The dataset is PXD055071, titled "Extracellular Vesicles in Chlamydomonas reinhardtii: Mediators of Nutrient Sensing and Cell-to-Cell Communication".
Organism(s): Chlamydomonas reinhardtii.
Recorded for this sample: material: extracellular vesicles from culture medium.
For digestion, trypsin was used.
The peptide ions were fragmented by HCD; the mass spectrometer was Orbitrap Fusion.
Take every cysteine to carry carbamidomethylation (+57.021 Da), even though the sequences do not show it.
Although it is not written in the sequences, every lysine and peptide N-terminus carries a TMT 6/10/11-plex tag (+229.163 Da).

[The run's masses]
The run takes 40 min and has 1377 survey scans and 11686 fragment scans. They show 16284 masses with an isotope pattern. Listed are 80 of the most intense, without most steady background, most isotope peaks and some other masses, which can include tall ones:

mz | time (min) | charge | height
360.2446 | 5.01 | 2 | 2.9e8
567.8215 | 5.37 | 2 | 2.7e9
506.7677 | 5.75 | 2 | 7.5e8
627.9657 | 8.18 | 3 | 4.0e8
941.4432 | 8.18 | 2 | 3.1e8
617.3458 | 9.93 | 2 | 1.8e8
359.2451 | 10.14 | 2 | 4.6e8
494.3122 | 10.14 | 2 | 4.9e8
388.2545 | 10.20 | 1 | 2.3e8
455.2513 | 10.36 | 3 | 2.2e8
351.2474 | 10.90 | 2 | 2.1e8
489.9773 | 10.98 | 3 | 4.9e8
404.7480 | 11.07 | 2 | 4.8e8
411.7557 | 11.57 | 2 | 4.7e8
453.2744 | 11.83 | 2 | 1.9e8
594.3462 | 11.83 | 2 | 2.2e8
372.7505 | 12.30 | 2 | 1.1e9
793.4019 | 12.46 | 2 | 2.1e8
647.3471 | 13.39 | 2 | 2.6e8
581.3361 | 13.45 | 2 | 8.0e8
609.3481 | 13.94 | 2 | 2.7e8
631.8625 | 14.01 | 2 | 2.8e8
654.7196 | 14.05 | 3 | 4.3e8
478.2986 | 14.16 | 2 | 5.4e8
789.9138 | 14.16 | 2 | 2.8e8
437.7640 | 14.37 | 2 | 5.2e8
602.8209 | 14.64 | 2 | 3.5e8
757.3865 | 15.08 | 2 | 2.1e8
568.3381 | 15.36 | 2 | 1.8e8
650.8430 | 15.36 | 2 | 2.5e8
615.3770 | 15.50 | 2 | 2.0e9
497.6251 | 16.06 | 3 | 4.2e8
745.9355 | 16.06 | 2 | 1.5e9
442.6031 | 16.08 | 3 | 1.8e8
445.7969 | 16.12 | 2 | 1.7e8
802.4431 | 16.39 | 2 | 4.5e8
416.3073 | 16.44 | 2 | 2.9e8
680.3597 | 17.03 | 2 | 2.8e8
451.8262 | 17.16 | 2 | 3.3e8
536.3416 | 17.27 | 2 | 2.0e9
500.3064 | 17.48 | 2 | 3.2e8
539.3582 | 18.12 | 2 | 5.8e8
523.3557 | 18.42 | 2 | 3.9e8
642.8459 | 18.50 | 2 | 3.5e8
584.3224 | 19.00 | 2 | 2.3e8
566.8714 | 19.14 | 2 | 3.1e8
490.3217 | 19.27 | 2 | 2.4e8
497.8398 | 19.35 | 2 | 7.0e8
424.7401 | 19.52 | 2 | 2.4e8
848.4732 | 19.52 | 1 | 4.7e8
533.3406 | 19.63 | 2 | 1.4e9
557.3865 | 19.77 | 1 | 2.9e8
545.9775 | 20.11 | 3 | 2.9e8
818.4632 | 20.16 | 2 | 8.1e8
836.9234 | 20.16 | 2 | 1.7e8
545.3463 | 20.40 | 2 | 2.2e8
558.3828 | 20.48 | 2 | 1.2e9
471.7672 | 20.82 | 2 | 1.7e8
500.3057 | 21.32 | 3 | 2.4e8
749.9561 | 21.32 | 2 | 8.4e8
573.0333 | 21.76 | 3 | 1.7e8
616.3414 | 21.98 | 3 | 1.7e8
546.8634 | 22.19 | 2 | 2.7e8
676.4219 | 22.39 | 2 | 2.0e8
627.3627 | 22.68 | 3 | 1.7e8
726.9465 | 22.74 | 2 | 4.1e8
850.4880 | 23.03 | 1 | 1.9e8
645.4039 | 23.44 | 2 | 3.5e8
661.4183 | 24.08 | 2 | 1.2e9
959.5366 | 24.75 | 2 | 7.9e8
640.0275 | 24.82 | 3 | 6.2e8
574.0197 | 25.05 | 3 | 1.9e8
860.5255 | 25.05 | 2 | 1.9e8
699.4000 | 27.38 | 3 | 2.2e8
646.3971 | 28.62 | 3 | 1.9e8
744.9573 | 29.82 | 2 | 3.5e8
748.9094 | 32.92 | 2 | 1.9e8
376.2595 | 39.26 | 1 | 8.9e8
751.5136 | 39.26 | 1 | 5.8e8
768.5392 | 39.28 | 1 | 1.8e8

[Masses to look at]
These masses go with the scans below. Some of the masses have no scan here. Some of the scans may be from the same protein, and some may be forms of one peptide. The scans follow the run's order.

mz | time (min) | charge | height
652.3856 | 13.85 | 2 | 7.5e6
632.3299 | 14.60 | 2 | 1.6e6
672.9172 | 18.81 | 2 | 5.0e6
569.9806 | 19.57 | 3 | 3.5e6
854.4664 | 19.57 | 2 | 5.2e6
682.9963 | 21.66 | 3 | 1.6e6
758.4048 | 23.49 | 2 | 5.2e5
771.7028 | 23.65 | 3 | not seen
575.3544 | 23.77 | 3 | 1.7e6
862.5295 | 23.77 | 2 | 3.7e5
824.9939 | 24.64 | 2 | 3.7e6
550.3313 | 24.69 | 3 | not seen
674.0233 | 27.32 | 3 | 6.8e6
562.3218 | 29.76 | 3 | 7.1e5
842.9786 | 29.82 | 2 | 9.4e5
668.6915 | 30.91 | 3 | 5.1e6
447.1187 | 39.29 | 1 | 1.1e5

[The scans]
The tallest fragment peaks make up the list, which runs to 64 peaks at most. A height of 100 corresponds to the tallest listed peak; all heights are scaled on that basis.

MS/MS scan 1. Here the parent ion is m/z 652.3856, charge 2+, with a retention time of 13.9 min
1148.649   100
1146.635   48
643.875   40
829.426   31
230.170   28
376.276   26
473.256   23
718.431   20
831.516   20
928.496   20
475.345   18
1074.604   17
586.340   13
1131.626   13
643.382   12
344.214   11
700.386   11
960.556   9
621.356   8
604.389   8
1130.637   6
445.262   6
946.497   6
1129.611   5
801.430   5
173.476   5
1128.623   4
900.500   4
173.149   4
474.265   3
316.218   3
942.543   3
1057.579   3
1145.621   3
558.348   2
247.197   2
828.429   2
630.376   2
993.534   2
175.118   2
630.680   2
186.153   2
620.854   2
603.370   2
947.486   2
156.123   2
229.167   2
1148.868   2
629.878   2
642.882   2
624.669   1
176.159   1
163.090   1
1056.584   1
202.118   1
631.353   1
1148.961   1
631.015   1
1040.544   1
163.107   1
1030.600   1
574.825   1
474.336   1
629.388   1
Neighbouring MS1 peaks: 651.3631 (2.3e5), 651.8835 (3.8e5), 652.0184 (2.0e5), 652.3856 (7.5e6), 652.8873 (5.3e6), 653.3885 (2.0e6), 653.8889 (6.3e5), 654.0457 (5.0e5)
Peak assignments: 230.170 is whole tag, 316.218 is a1, 344.214 is b1, 376.276 is y1, 445.262 is a2, 473.256 is b2, 475.345 is y2, 558.348 is a3, 586.340 is b3, 604.389 is y3, 643.382 is precursor-18(2+), 643.875 is precursor-17(2+), 700.386 is b4, 718.431 is y4, 801.430 is a5, 829.426 is b5, 831.516 is y5, 900.500 is a6, 928.496 is b6, 942.543 is y6-18, 960.556 is y6
Candidate sequences:
#1 NELNEVK (prob. 0.99)
Source protein: EF-hand domain-containing protein (CHLRE_17g718900v5, A0A2K3CQ62)

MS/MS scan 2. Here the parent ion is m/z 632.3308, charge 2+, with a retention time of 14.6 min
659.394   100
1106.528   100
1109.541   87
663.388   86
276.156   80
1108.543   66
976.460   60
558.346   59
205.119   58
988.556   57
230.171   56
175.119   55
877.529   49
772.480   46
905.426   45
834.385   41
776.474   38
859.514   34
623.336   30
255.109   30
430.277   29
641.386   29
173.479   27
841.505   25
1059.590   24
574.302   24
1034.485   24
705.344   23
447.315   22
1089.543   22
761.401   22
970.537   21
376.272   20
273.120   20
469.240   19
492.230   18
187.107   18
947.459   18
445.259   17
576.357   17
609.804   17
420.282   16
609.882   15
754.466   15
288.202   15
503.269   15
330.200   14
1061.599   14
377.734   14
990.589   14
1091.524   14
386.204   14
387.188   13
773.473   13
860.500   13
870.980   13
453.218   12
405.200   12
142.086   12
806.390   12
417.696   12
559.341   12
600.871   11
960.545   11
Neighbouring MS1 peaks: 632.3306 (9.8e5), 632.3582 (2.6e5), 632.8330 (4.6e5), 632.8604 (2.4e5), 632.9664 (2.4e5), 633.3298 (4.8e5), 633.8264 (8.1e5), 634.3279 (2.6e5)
Peak assignments: 175.119 is y1, 230.171 is whole tag, 288.202 is y2, 430.277 is y4, 503.269 is b3, 574.302 is b4, 705.344 is b5, 761.401 is y7, 806.390 is a6, 834.385 is b6, 905.426 is b7, 947.459 is y9, 976.460 is b8, 1089.543 is b9
Candidate sequences:
#1 SGEAMEAALR (prob. 0.99)
Source protein: Uridine kinase (CHLRE_16g681850v5, A0A2K3CV13)

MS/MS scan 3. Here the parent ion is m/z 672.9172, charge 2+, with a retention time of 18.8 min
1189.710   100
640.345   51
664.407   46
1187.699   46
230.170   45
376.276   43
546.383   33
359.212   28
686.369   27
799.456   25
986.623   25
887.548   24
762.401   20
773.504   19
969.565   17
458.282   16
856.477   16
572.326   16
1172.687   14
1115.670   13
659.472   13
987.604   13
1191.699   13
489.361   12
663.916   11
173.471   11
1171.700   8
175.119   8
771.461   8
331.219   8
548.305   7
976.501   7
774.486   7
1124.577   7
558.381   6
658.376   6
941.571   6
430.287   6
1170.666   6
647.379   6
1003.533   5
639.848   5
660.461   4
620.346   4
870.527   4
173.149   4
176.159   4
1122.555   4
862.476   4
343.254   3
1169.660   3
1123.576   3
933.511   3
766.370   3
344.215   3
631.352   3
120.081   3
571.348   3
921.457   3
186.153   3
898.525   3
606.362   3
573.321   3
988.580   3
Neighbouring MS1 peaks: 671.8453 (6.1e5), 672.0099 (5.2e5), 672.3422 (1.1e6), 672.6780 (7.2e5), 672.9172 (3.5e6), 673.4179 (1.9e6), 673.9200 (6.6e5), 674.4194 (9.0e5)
Peak assignments: 230.170 is whole tag, 331.219 is a1, 359.212 is b1, 376.276 is y1, 430.287 is a2, 458.282 is b2, 489.361 is y2, 546.383 is y3, 572.326 is b3, 658.376 is a4, 659.472 is y4, 663.916 is precursor-18(2+), 664.407 is precursor-17(2+), 686.369 is b4, 771.461 is a5, 773.504 is y5, 799.456 is b5, 856.477 is b6, 870.527 is y6-17, 887.548 is y6, 969.565 is b7, 986.623 is y7
Candidate sequences:
#1 EVNNLGLK (prob. 0.99)
Source protein: EF-hand domain-containing protein (CHLRE_17g718900v5, A0A2K3CQ62)

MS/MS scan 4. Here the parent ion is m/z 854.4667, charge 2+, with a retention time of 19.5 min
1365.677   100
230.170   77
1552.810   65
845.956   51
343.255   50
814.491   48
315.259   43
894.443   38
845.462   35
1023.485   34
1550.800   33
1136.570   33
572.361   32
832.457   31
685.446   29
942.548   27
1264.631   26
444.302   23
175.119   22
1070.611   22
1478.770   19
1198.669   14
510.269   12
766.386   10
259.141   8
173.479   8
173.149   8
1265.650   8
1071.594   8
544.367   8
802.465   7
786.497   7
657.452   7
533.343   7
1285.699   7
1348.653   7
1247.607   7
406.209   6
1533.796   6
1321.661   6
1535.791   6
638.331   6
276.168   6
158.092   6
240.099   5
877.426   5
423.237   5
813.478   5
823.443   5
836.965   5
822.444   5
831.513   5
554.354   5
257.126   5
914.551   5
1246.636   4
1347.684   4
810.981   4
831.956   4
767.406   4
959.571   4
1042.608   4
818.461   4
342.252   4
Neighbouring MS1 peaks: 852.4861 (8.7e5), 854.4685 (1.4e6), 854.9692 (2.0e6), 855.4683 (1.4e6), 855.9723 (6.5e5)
Peak assignments: 158.092 is y1-17, 175.119 is y1, 230.170 is whole tag, 257.126 is int(QQ), 259.141 is y2-17, 276.168 is y2, 315.259 is a1, 343.255 is b1, 406.209 is y3-17, 423.237 is y3, 444.302 is b2, 510.269 is y4, 544.367 is a3, 554.354 is b3-18, 572.361 is b3, 638.331 is y5, 657.452 is a4, 685.446 is b4, 766.386 is y6, 786.497 is a5, 814.491 is b5, 845.462 is precursor-18(2+), 845.956 is precursor-17(2+), 877.426 is y7-17, 894.443 is y7, 914.551 is a6, 942.548 is b6, 1023.485 is y8, 1042.608 is a7, 1070.611 is b7, 1136.570 is y9, 1198.669 is b8, 1247.607 is y10-17, 1264.631 is y10, 1285.699 is b9, 1348.653 is y11-17, 1365.677 is y11
Candidate sequences:
#1 ITQLEQQQSFTR (prob. 0.99)
Source protein: EF-hand domain-containing protein (CHLRE_17g718900v5, A0A2K3CQ62)

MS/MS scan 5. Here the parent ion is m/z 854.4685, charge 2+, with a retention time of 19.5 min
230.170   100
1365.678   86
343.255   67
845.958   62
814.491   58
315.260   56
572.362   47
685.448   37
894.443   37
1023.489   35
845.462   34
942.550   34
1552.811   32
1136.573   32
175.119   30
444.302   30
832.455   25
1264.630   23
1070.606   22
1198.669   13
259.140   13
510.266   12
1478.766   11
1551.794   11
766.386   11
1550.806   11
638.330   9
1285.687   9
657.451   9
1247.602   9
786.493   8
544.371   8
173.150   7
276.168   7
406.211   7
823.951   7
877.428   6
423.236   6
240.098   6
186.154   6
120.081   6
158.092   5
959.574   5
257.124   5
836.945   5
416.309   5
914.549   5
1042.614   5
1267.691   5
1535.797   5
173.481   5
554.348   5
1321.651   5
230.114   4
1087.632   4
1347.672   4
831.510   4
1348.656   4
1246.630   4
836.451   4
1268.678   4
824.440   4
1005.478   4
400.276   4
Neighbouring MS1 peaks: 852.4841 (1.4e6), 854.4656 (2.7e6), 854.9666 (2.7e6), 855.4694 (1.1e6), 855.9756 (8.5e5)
The same precursor as scan 4 and at about the same time. The peaks in common include that scan's y4, y5, y6, y7, y8, y9, y10 and y11.
Peak assignments: 120.081 is imm(F), 158.092 is y1-17, 175.119 is y1, 230.114 is int(TQ), 230.170 is whole tag, 257.124 is int(QQ), 259.140 is y2-17, 276.168 is y2, 315.260 is a1, 343.255 is b1, 406.211 is y3-17, 416.309 is a2, 423.236 is y3, 444.302 is b2, 510.266 is y4, 544.371 is a3, 554.348 is b3-18, 572.362 is b3, 638.330 is y5, 657.451 is a4, 685.448 is b4, 766.386 is y6, 786.493 is a5, 814.491 is b5, 845.462 is precursor-18(2+), 845.958 is precursor-17(2+), 894.443 is y7, 914.549 is a6, 942.550 is b6, 1005.478 is y8-18, 1023.489 is y8, 1042.614 is a7, 1070.606 is b7, 1136.573 is y9, 1198.669 is b8, 1246.630 is y10-18, 1247.602 is y10-17, 1264.630 is y10, 1267.691 is b9-18, 1268.678 is b9-17, 1285.687 is b9, 1347.672 is y11-18, 1348.656 is y11-17, 1365.678 is y11
Candidate sequences:
#1 ITQLEQQQSFTR (prob. 0.99)
Source protein: EF-hand domain-containing protein (CHLRE_17g718900v5, A0A2K3CQ62)

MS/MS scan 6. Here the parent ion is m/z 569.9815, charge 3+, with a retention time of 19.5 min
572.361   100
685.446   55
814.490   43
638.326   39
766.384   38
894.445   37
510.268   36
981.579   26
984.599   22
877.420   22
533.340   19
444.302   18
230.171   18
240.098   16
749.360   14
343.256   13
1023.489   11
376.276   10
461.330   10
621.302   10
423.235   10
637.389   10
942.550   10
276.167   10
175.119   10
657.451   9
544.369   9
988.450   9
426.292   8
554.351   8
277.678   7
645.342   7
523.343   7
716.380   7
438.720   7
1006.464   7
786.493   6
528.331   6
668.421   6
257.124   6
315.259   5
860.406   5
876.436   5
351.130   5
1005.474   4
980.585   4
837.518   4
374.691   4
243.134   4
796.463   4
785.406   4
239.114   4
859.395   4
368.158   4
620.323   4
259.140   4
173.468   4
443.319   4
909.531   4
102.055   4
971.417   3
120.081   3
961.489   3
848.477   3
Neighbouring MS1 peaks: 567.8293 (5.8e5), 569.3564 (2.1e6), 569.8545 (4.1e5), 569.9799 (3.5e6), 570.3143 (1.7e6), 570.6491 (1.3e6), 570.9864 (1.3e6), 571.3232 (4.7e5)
Same neutral mass as scan 5, at another charge and at about the same time. The peaks in common include that scan's y1, y2, y3, y4, y5, y6, y7 and y8.
Peak assignments: 102.055 is imm(E), 120.081 is imm(F), 175.119 is y1, 230.171 is whole tag, 243.134 is int(LE), 257.124 is int(QQ), 259.140 is y2-17, 276.167 is y2, 315.259 is a1, 343.256 is b1, 374.691 is y6-18(2+), 423.235 is y3, 426.292 is b2-18, 438.720 is y7-18(2+), 444.302 is b2, 510.268 is y4, 544.369 is a3, 554.351 is b3-18, 572.361 is b3, 621.302 is y5-17, 638.326 is y5, 657.451 is a4, 668.421 is b4-17, 685.446 is b4, 749.360 is y6-17, 766.384 is y6, 786.493 is a5, 814.490 is b5, 876.436 is y7-18, 877.420 is y7-17, 894.445 is y7, 942.550 is b6, 1005.474 is y8-18, 1006.464 is y8-17, 1023.489 is y8
Candidate sequences:
#1 ITQLEQQQSFTR (prob. 0.99)
Source protein: EF-hand domain-containing protein (CHLRE_17g718900v5, A0A2K3CQ62)

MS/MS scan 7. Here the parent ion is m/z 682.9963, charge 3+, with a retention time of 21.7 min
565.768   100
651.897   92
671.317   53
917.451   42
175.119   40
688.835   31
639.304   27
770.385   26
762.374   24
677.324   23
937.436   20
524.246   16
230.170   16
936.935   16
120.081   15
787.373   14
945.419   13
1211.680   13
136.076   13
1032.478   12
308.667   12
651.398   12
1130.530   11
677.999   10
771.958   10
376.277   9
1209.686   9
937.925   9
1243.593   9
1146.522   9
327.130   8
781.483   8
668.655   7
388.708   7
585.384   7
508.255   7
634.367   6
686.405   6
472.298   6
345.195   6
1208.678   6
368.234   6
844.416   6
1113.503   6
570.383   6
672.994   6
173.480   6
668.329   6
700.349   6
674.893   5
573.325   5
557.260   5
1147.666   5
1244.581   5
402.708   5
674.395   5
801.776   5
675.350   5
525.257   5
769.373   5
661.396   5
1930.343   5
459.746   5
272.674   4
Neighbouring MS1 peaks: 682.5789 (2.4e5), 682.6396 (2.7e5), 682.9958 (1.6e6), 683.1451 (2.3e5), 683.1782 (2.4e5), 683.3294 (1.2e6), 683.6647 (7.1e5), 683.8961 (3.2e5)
Peak assignments: 120.081 is imm(F), 136.076 is imm(Y), 175.119 is y1, 230.170 is whole tag, 308.667 is b3(2+), 327.130 is int(PND), 345.195 is b1, 402.708 is b5(2+), 508.255 is b7(2+), 524.246 is y4, 557.260 is b8-17(2+), 565.768 is b8(2+), 639.304 is b9(2+), 671.317 is y5, 677.324 is precursor-17(3+), 688.835 is b10(2+), 700.349 is b4-17, 762.374 is b11(2+), 770.385 is y6, 787.373 is b5-17, 917.451 is y7, 936.935 is b14(2+), 937.436 is b14(2+) iso1, 1032.478 is y8, 1113.503 is b8-17, 1130.530 is b8, 1146.522 is y9
Candidate sequences:
#1 DRDTSPNDFVFYADR (prob. 0.99)
Source protein: Uridine kinase (CHLRE_16g681850v5, A0A2K3CV13)

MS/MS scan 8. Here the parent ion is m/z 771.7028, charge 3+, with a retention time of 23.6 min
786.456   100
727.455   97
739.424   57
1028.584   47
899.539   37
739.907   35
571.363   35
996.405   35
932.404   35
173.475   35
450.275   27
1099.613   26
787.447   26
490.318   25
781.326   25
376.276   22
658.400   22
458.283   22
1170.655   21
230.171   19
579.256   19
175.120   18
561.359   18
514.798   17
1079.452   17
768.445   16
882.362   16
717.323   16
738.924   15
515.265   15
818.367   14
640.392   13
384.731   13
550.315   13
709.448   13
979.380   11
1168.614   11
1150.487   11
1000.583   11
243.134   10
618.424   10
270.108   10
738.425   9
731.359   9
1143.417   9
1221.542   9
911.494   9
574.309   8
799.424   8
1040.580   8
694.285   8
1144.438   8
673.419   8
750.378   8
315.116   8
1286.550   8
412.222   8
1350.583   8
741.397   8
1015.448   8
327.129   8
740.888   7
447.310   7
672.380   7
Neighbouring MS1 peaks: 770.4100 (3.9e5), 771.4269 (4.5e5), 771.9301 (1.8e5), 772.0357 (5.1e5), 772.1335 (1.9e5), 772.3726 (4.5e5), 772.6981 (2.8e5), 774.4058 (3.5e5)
Peak assignments: 175.120 is y1, 230.171 is whole tag, 458.283 is b2, 571.363 is b3, 579.256 is y5, 640.392 is b4-18, 658.400 is b4, 694.285 is y6, 768.445 is b5-18, 781.326 is y7, 786.456 is b5, 818.367 is y8-64, 882.362 is y8, 899.539 is b6, 932.404 is y9-64, 979.380 is y9-17, 996.405 is y9, 1000.583 is a7, 1028.584 is b7, 1099.613 is b8, 1150.487 is y11-64, 1170.655 is b9
Candidate sequences:
#1 EVLSQLEAAM[Oxidation]NTSDGEAM[Oxidation]R (prob. 0.99)
Source protein: EF-hand domain-containing protein (CHLRE_17g718900v5, A0A2K3CQ62)

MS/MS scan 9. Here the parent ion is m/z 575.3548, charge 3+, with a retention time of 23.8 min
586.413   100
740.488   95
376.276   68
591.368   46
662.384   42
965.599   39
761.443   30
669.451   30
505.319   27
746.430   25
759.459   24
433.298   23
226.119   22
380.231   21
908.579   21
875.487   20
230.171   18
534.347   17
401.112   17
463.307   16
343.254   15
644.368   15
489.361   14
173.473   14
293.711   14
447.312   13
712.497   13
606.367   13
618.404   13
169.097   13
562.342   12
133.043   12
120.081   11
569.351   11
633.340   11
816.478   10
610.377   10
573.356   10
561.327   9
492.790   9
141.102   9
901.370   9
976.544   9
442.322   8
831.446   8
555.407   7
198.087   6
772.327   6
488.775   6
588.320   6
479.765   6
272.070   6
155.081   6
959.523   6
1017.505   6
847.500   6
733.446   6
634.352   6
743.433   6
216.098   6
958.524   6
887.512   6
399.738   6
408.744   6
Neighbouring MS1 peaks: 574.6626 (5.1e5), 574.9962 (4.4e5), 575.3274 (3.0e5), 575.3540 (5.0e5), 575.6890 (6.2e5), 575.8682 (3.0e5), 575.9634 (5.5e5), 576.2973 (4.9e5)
Peak assignments: 141.102 is int(AP-28), 155.081 is int(GP), 169.097 is int(AP), 198.087 is int(GTG-18), 216.098 is int(GTG), 226.119 is int(GAP), 230.171 is whole tag, 343.254 is b1, 376.276 is y1, 380.231 is y6(2+), 399.738 is y7-18(2+), 408.744 is y7(2+), 433.298 is y2, 442.322 is b2, 492.790 is y9(2+), 534.347 is y3, 555.407 is b3, 569.351 is precursor-18(3+), 573.356 is y4-18, 591.368 is y4, 669.451 is b5, 712.497 is a6, 740.488 is b6, 759.459 is y6, 816.478 is y7, 887.512 is y8, 908.579 is b8, 965.599 is b9
Candidate sequences:
#1 LVLGGAPAGPAGTGK (prob. 0.99)
Source protein: Dynein beta chain, flagellar outer arm (ODA4, Q39565)

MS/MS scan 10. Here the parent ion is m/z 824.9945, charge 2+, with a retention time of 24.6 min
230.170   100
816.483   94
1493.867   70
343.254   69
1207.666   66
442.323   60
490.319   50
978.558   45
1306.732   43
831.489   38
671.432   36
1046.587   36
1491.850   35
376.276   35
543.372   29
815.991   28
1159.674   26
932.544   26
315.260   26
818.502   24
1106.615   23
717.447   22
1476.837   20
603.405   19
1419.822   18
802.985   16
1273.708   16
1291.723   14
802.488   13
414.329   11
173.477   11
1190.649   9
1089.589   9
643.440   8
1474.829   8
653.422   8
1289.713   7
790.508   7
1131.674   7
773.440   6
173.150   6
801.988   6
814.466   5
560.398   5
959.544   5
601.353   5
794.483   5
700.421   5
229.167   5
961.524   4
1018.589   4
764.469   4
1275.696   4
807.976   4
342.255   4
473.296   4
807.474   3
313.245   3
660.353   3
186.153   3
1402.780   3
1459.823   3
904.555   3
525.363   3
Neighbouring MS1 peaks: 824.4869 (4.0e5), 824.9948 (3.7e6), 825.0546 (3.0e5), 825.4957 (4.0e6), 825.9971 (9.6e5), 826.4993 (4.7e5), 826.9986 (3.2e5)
Peak assignments: 230.170 is whole tag, 315.260 is a1, 343.254 is b1, 376.276 is y1, 414.329 is a2, 442.323 is b2, 473.296 is y2-17, 490.319 is y2, 525.363 is b3-18, 543.372 is b3, 603.405 is y3, 653.422 is b4-18, 671.432 is b4, 700.421 is y4-17, 717.447 is y4, 790.508 is a5, 814.466 is y5-17, 815.991 is precursor-18(2+), 816.483 is precursor-17(2+), 818.502 is b5, 831.489 is y5, 932.544 is b6, 961.524 is y6-17, 978.558 is y6, 1018.589 is a7, 1046.587 is b7, 1089.589 is y7-17, 1106.615 is y7, 1131.674 is a8, 1159.674 is b8, 1190.649 is y8-17, 1207.666 is y8, 1273.708 is b9, 1289.713 is y9-17, 1306.732 is y9
Candidate sequences:
#1 LVTQFNNINK (prob. 0.99)
Source protein: EF-hand domain-containing protein (CHLRE_17g718900v5, A0A2K3CQ62)

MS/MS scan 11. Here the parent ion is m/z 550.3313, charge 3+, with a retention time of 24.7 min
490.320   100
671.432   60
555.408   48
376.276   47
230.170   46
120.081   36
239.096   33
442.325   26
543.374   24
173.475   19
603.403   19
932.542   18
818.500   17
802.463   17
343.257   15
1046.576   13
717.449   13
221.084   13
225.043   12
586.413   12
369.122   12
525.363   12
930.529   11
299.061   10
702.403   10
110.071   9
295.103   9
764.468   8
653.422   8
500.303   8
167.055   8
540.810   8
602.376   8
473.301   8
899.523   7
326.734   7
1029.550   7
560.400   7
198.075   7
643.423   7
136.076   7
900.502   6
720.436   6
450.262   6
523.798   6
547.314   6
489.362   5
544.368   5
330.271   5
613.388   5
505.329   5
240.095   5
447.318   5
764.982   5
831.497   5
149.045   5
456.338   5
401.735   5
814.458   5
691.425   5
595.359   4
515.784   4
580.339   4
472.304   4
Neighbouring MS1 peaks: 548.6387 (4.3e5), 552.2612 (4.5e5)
The same neutral mass as scan 10, at another charge and at about the same time. The peaks in common include scan 10's b5, b6, b7, y1, y2, y3, y4 and y5.
Peak assignments: 120.081 is imm(F), 230.170 is whole tag, 343.257 is b1, 376.276 is y1, 442.325 is b2, 473.301 is y2-17, 490.320 is y2, 525.363 is b3-18, 543.374 is b3, 603.403 is y3, 653.422 is b4-18, 671.432 is b4, 717.449 is y4, 814.458 is y5-17, 818.500 is b5, 831.497 is y5, 932.542 is b6, 1029.550 is b7-17, 1046.576 is b7
Candidate sequences:
#1 LVTQFNNINK (prob. 0.99)
Source protein: EF-hand domain-containing protein (CHLRE_17g718900v5, A0A2K3CQ62)

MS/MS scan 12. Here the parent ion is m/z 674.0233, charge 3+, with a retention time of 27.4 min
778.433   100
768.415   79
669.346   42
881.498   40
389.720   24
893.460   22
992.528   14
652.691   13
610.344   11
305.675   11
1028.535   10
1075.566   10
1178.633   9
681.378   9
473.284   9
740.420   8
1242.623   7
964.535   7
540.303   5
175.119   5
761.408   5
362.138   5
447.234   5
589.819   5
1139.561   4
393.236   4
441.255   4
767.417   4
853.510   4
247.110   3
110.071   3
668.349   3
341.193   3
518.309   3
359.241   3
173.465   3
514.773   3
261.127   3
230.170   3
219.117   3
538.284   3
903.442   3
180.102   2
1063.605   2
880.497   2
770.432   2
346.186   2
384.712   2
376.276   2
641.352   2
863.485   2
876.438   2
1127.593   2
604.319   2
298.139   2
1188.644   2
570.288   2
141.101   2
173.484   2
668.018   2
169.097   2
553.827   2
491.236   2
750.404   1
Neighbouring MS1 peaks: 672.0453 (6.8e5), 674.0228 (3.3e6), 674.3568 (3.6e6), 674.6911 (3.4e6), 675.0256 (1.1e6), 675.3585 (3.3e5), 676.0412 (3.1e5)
Peak assignments: 110.071 is imm(H), 141.101 is int(PA-28), 169.097 is int(PA), 175.119 is y1, 219.117 is int(M[Oxidation]V-28), 230.170 is whole tag, 247.110 is int(M[Oxidation]V), 261.127 is int(IM[Oxidation]), 305.675 is y5(2+), 341.193 is y6(2+), 359.241 is y3, 362.138 is int(M[Oxidation]VD), 389.720 is y7(2+), 393.236 is b1, 447.234 is y8(2+), 473.284 is y4, 491.236 is int(PAHNA), 538.284 is y10-64(2+), 540.303 is b2, 570.288 is y10(2+), 604.319 is int(PAHNAI), 610.344 is y5, 641.352 is a3, 652.691 is precursor-64(3+), 668.018 is precursor-18(3+), 668.349 is precursor-17(3+), 669.346 is b3, 681.378 is y6, 740.420 is a4, 750.404 is b4-18, 761.408 is y7-17, 768.415 is b4, 778.433 is y7, 863.485 is b5-18, 876.438 is y8-17, 881.498 is b5, 893.460 is y8, 964.535 is b6-64, 992.528 is y9, 1028.535 is b6, 1063.605 is b7-64, 1075.566 is y10-64, 1127.593 is b7, 1139.561 is y10, 1178.633 is b8-64, 1188.644 is y11-64, 1242.623 is b8
Candidate sequences:
#1 YFEVIM[Oxidation]VDPAHNAIR (prob. 0.99)
Source protein: Ribosomal protein L15 (CHLRE_02g091100v5, A0A2K3E189)

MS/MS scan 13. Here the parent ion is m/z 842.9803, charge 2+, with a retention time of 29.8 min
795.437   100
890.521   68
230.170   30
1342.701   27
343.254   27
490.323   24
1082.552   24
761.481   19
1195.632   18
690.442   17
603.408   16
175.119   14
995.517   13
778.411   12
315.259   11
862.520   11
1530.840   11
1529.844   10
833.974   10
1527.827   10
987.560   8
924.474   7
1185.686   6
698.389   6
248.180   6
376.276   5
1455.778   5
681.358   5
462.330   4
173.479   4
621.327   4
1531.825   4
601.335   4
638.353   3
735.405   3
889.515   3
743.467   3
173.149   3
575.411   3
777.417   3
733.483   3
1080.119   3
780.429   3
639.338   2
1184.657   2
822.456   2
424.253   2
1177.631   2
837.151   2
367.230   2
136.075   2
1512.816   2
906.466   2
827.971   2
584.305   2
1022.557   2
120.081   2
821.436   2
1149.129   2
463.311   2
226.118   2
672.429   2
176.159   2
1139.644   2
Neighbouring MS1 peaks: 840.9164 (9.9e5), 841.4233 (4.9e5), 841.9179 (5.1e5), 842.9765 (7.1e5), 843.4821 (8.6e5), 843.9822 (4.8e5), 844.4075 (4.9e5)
Peak assignments: 120.081 is imm(F), 175.119 is y1, 230.170 is whole tag, 315.259 is a1, 343.254 is b1, 462.330 is a2, 490.323 is b2, 575.411 is a3, 584.305 is y5-17, 601.335 is y5, 603.408 is b3, 621.327 is int(PPPSLE), 672.429 is b4-18, 681.358 is y6-17, 690.442 is b4, 698.389 is y6, 733.483 is a5, 743.467 is b5-18, 761.481 is b5, 778.411 is y7-17, 795.437 is y7, 833.974 is precursor-18(2+), 862.520 is a6, 890.521 is b6, 906.466 is y8-18, 924.474 is y8, 995.517 is y9, 1082.552 is y10, 1177.631 is y11-18, 1195.632 is y11, 1342.701 is y12
Candidate sequences:
#1 LFLSAEPPPSLER (prob. 0.99)
Source protein: Dynein beta chain, flagellar outer arm (ODA4, Q39565)

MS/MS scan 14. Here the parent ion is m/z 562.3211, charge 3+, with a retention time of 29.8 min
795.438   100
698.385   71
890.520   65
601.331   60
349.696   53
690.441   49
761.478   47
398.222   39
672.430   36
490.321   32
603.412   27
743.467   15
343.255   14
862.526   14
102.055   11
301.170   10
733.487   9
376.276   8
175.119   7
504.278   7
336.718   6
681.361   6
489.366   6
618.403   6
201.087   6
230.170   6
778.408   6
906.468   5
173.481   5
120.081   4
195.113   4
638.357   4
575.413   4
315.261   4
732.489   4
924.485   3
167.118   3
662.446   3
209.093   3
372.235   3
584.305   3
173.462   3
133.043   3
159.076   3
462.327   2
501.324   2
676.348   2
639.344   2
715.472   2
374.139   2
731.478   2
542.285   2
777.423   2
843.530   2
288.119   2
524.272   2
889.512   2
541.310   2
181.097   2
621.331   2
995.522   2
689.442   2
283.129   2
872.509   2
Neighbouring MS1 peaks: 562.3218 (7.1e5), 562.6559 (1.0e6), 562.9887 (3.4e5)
Same neutral mass as scan 13, in a different charge state and at about the same time. Shared peaks include scan 13's b5, b6, y1, y5, y6, y7, y8 and y9.
Peak assignments: 102.055 is imm(E), 120.081 is imm(F), 159.076 is int(SA), 167.118 is int(PP-28), 175.119 is y1, 195.113 is int(PP), 201.087 is int(AE), 230.170 is whole tag, 288.119 is int(SAE), 301.170 is y5(2+), 315.261 is a1, 343.255 is b1, 349.696 is y6(2+), 398.222 is y7(2+), 462.327 is a2, 490.321 is b2, 504.278 is y4, 524.272 is int(PPSLE), 575.413 is a3, 584.305 is y5-17, 601.331 is y5, 603.412 is b3, 662.446 is a4, 672.430 is b4-18, 681.361 is y6-17, 690.441 is b4, 698.385 is y6, 733.487 is a5, 743.467 is b5-18, 761.478 is b5, 777.423 is y7-18, 778.408 is y7-17, 795.438 is y7, 862.526 is a6, 872.509 is b6-18, 890.520 is b6, 906.468 is y8-18, 924.485 is y8, 995.522 is y9
Candidate sequences:
#1 LFLSAEPPPSLER (prob. 0.99)
Source protein: Dynein beta chain, flagellar outer arm (ODA4, Q39565)

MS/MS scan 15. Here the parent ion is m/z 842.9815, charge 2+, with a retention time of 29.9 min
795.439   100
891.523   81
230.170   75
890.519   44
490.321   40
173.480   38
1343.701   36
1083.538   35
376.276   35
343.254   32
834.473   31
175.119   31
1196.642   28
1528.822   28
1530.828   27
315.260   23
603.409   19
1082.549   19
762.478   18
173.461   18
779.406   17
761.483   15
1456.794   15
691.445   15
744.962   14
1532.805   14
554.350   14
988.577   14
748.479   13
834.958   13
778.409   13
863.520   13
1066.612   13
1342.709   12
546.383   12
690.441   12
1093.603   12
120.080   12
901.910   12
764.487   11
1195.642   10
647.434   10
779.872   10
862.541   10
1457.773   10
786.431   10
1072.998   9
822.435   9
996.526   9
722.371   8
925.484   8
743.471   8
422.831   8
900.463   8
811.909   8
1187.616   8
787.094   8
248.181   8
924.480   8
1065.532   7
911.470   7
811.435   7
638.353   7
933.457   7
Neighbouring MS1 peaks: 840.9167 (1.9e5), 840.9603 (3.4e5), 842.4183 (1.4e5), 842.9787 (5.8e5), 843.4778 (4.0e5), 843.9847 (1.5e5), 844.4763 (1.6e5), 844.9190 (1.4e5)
Same precursor as scan 13 and at about the same time. Recurring here: that scan's b5, b6, y1, y7, y8, y10, y11 and y12.
Peak assignments: 120.080 is imm(F), 175.119 is y1, 230.170 is whole tag, 315.260 is a1, 343.254 is b1, 490.321 is b2, 603.409 is b3, 690.441 is b4, 743.471 is b5-18, 761.483 is b5, 778.409 is y7-17, 795.439 is y7, 834.473 is precursor-17(2+), 890.519 is b6, 924.480 is y8, 925.484 is y8 iso1, 1065.532 is y10-17, 1066.612 is b8-18, 1082.549 is y10, 1195.642 is y11, 1342.709 is y12
Candidate sequences:
#1 LFLSAEPPPSLER (prob. 0.99)
Source protein: Dynein beta chain, flagellar outer arm (ODA4, Q39565)

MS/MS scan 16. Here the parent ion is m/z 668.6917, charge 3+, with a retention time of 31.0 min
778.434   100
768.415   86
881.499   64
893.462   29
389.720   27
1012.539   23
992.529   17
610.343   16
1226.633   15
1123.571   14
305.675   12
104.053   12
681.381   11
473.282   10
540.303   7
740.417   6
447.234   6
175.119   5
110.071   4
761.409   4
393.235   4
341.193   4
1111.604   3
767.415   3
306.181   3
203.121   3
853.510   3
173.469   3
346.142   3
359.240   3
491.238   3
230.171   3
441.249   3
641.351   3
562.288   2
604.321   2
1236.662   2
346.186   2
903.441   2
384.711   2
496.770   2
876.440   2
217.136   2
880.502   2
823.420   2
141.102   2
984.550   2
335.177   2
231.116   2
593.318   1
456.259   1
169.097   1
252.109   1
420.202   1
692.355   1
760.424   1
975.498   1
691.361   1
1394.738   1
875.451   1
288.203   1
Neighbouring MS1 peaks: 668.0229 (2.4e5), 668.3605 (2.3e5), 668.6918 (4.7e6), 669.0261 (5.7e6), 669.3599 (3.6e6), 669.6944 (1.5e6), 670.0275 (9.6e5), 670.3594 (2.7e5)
Against scan 12, this peptide measures about 15.99 Da lighter. Shared peaks include scan 12's y5(2+), y6, y6(2+), y7, y7(2+), y8, y8(2+) and y9. Shifted by that mass, divided by the ion's charge: that scan's b6 to 1012.539, b7 to 1111.604, b8 to 1226.633, y10 to 1123.571, y10(2+) to 562.288.
Peak assignments: 104.053 is imm(M), 110.071 is imm(H), 141.102 is int(PA-28), 169.097 is int(PA), 175.119 is y1, 203.121 is int(MV-28), 230.171 is whole tag, 231.116 is int(MV), 252.109 is int(HN), 288.203 is y2, 305.675 is y5(2+), 341.193 is y6(2+), 346.142 is int(MVD), 359.240 is y3, 389.720 is y7(2+), 393.235 is b1, 420.202 is int(PAHN), 447.234 is y8(2+), 456.259 is y4-17, 473.282 is y4, 491.238 is int(PAHNA), 496.770 is y9(2+), 540.303 is b2, 562.288 is y10(2+), 593.318 is y5-17, 604.321 is int(PAHNAI), 610.343 is y5, 641.351 is a3, 681.381 is y6, 740.417 is a4, 761.409 is y7-17, 768.415 is b4, 778.434 is y7, 823.420 is b12(2+), 853.510 is a5, 875.451 is y8-18, 876.440 is y8-17, 881.499 is b5, 893.462 is y8, 975.498 is y9-17, 984.550 is a6, 992.529 is y9, 1012.539 is b6, 1111.604 is b7, 1123.571 is y10, 1226.633 is b8, 1236.662 is y11, 1394.738 is b10
Candidate sequences:
#1 YFEVIMVDPAHNAIR (prob. 0.99)
Source protein: Ribosomal protein L15 (CHLRE_02g091100v5, A0A2K3E189)

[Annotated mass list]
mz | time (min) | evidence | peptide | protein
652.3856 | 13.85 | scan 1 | NELNEVK | EF-hand domain-containing protein (A0A2K3CQ62)
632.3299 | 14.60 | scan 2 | SGEAMEAALR | Uridine kinase (A0A2K3CV13)
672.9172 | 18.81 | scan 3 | EVNNLGLK | EF-hand domain-containing protein (A0A2K3CQ62)
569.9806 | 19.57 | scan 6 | ITQLEQQQSFTR | EF-hand domain-containing protein (A0A2K3CQ62)
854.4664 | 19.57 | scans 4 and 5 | ITQLEQQQSFTR | EF-hand domain-containing protein (A0A2K3CQ62)
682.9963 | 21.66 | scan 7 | DRDTSPNDFVFYADR | Uridine kinase (A0A2K3CV13)
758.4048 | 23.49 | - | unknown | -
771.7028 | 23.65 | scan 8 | EVLSQLEAAM[Oxidation]NTSDGEAM[Oxidation]R | EF-hand domain-containing protein (A0A2K3CQ62)
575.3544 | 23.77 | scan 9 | LVLGGAPAGPAGTGK | ODA4
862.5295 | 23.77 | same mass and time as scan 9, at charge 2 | LVLGGAPAGPAGTGK | ODA4
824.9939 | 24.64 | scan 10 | LVTQFNNINK | EF-hand domain-containing protein (A0A2K3CQ62)
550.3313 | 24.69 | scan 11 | LVTQFNNINK | EF-hand domain-containing protein (A0A2K3CQ62)
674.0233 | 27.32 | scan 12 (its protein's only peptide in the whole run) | YFEVIM[Oxidation]VDPAHNAIR | Ribosomal protein L15 (A0A2K3E189) (rests on one peptide)
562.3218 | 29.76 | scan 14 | LFLSAEPPPSLER | ODA4
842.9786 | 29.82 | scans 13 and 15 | LFLSAEPPPSLER | ODA4
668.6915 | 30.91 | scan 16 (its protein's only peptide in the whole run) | YFEVIMVDPAHNAIR | Ribosomal protein L15 (A0A2K3E189) (rests on one peptide)
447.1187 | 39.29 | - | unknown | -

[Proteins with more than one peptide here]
- Scans 1, 3, 4, 5, 6, 8, 10 and 11: 5 peptides of EF-hand domain-containing protein (CHLRE_17g718900v5, A0A2K3CQ62). These scans cover residues 417-428, 723-729, 749-756, 829-838 and 941-959 of its 1155 residues.
- Scans 2 and 7: 2 peptides of Uridine kinase (CHLRE_16g681850v5, A0A2K3CV13). These scans cover residues 269-283 and 328-337 of its 455 residues.
- Scans 9, 13, 14 and 15: 2 peptides of Dynein beta chain, flagellar outer arm (ODA4, Q39565). These scans cover residues 1911-1925 and 4060-4072 of its 4568 residues.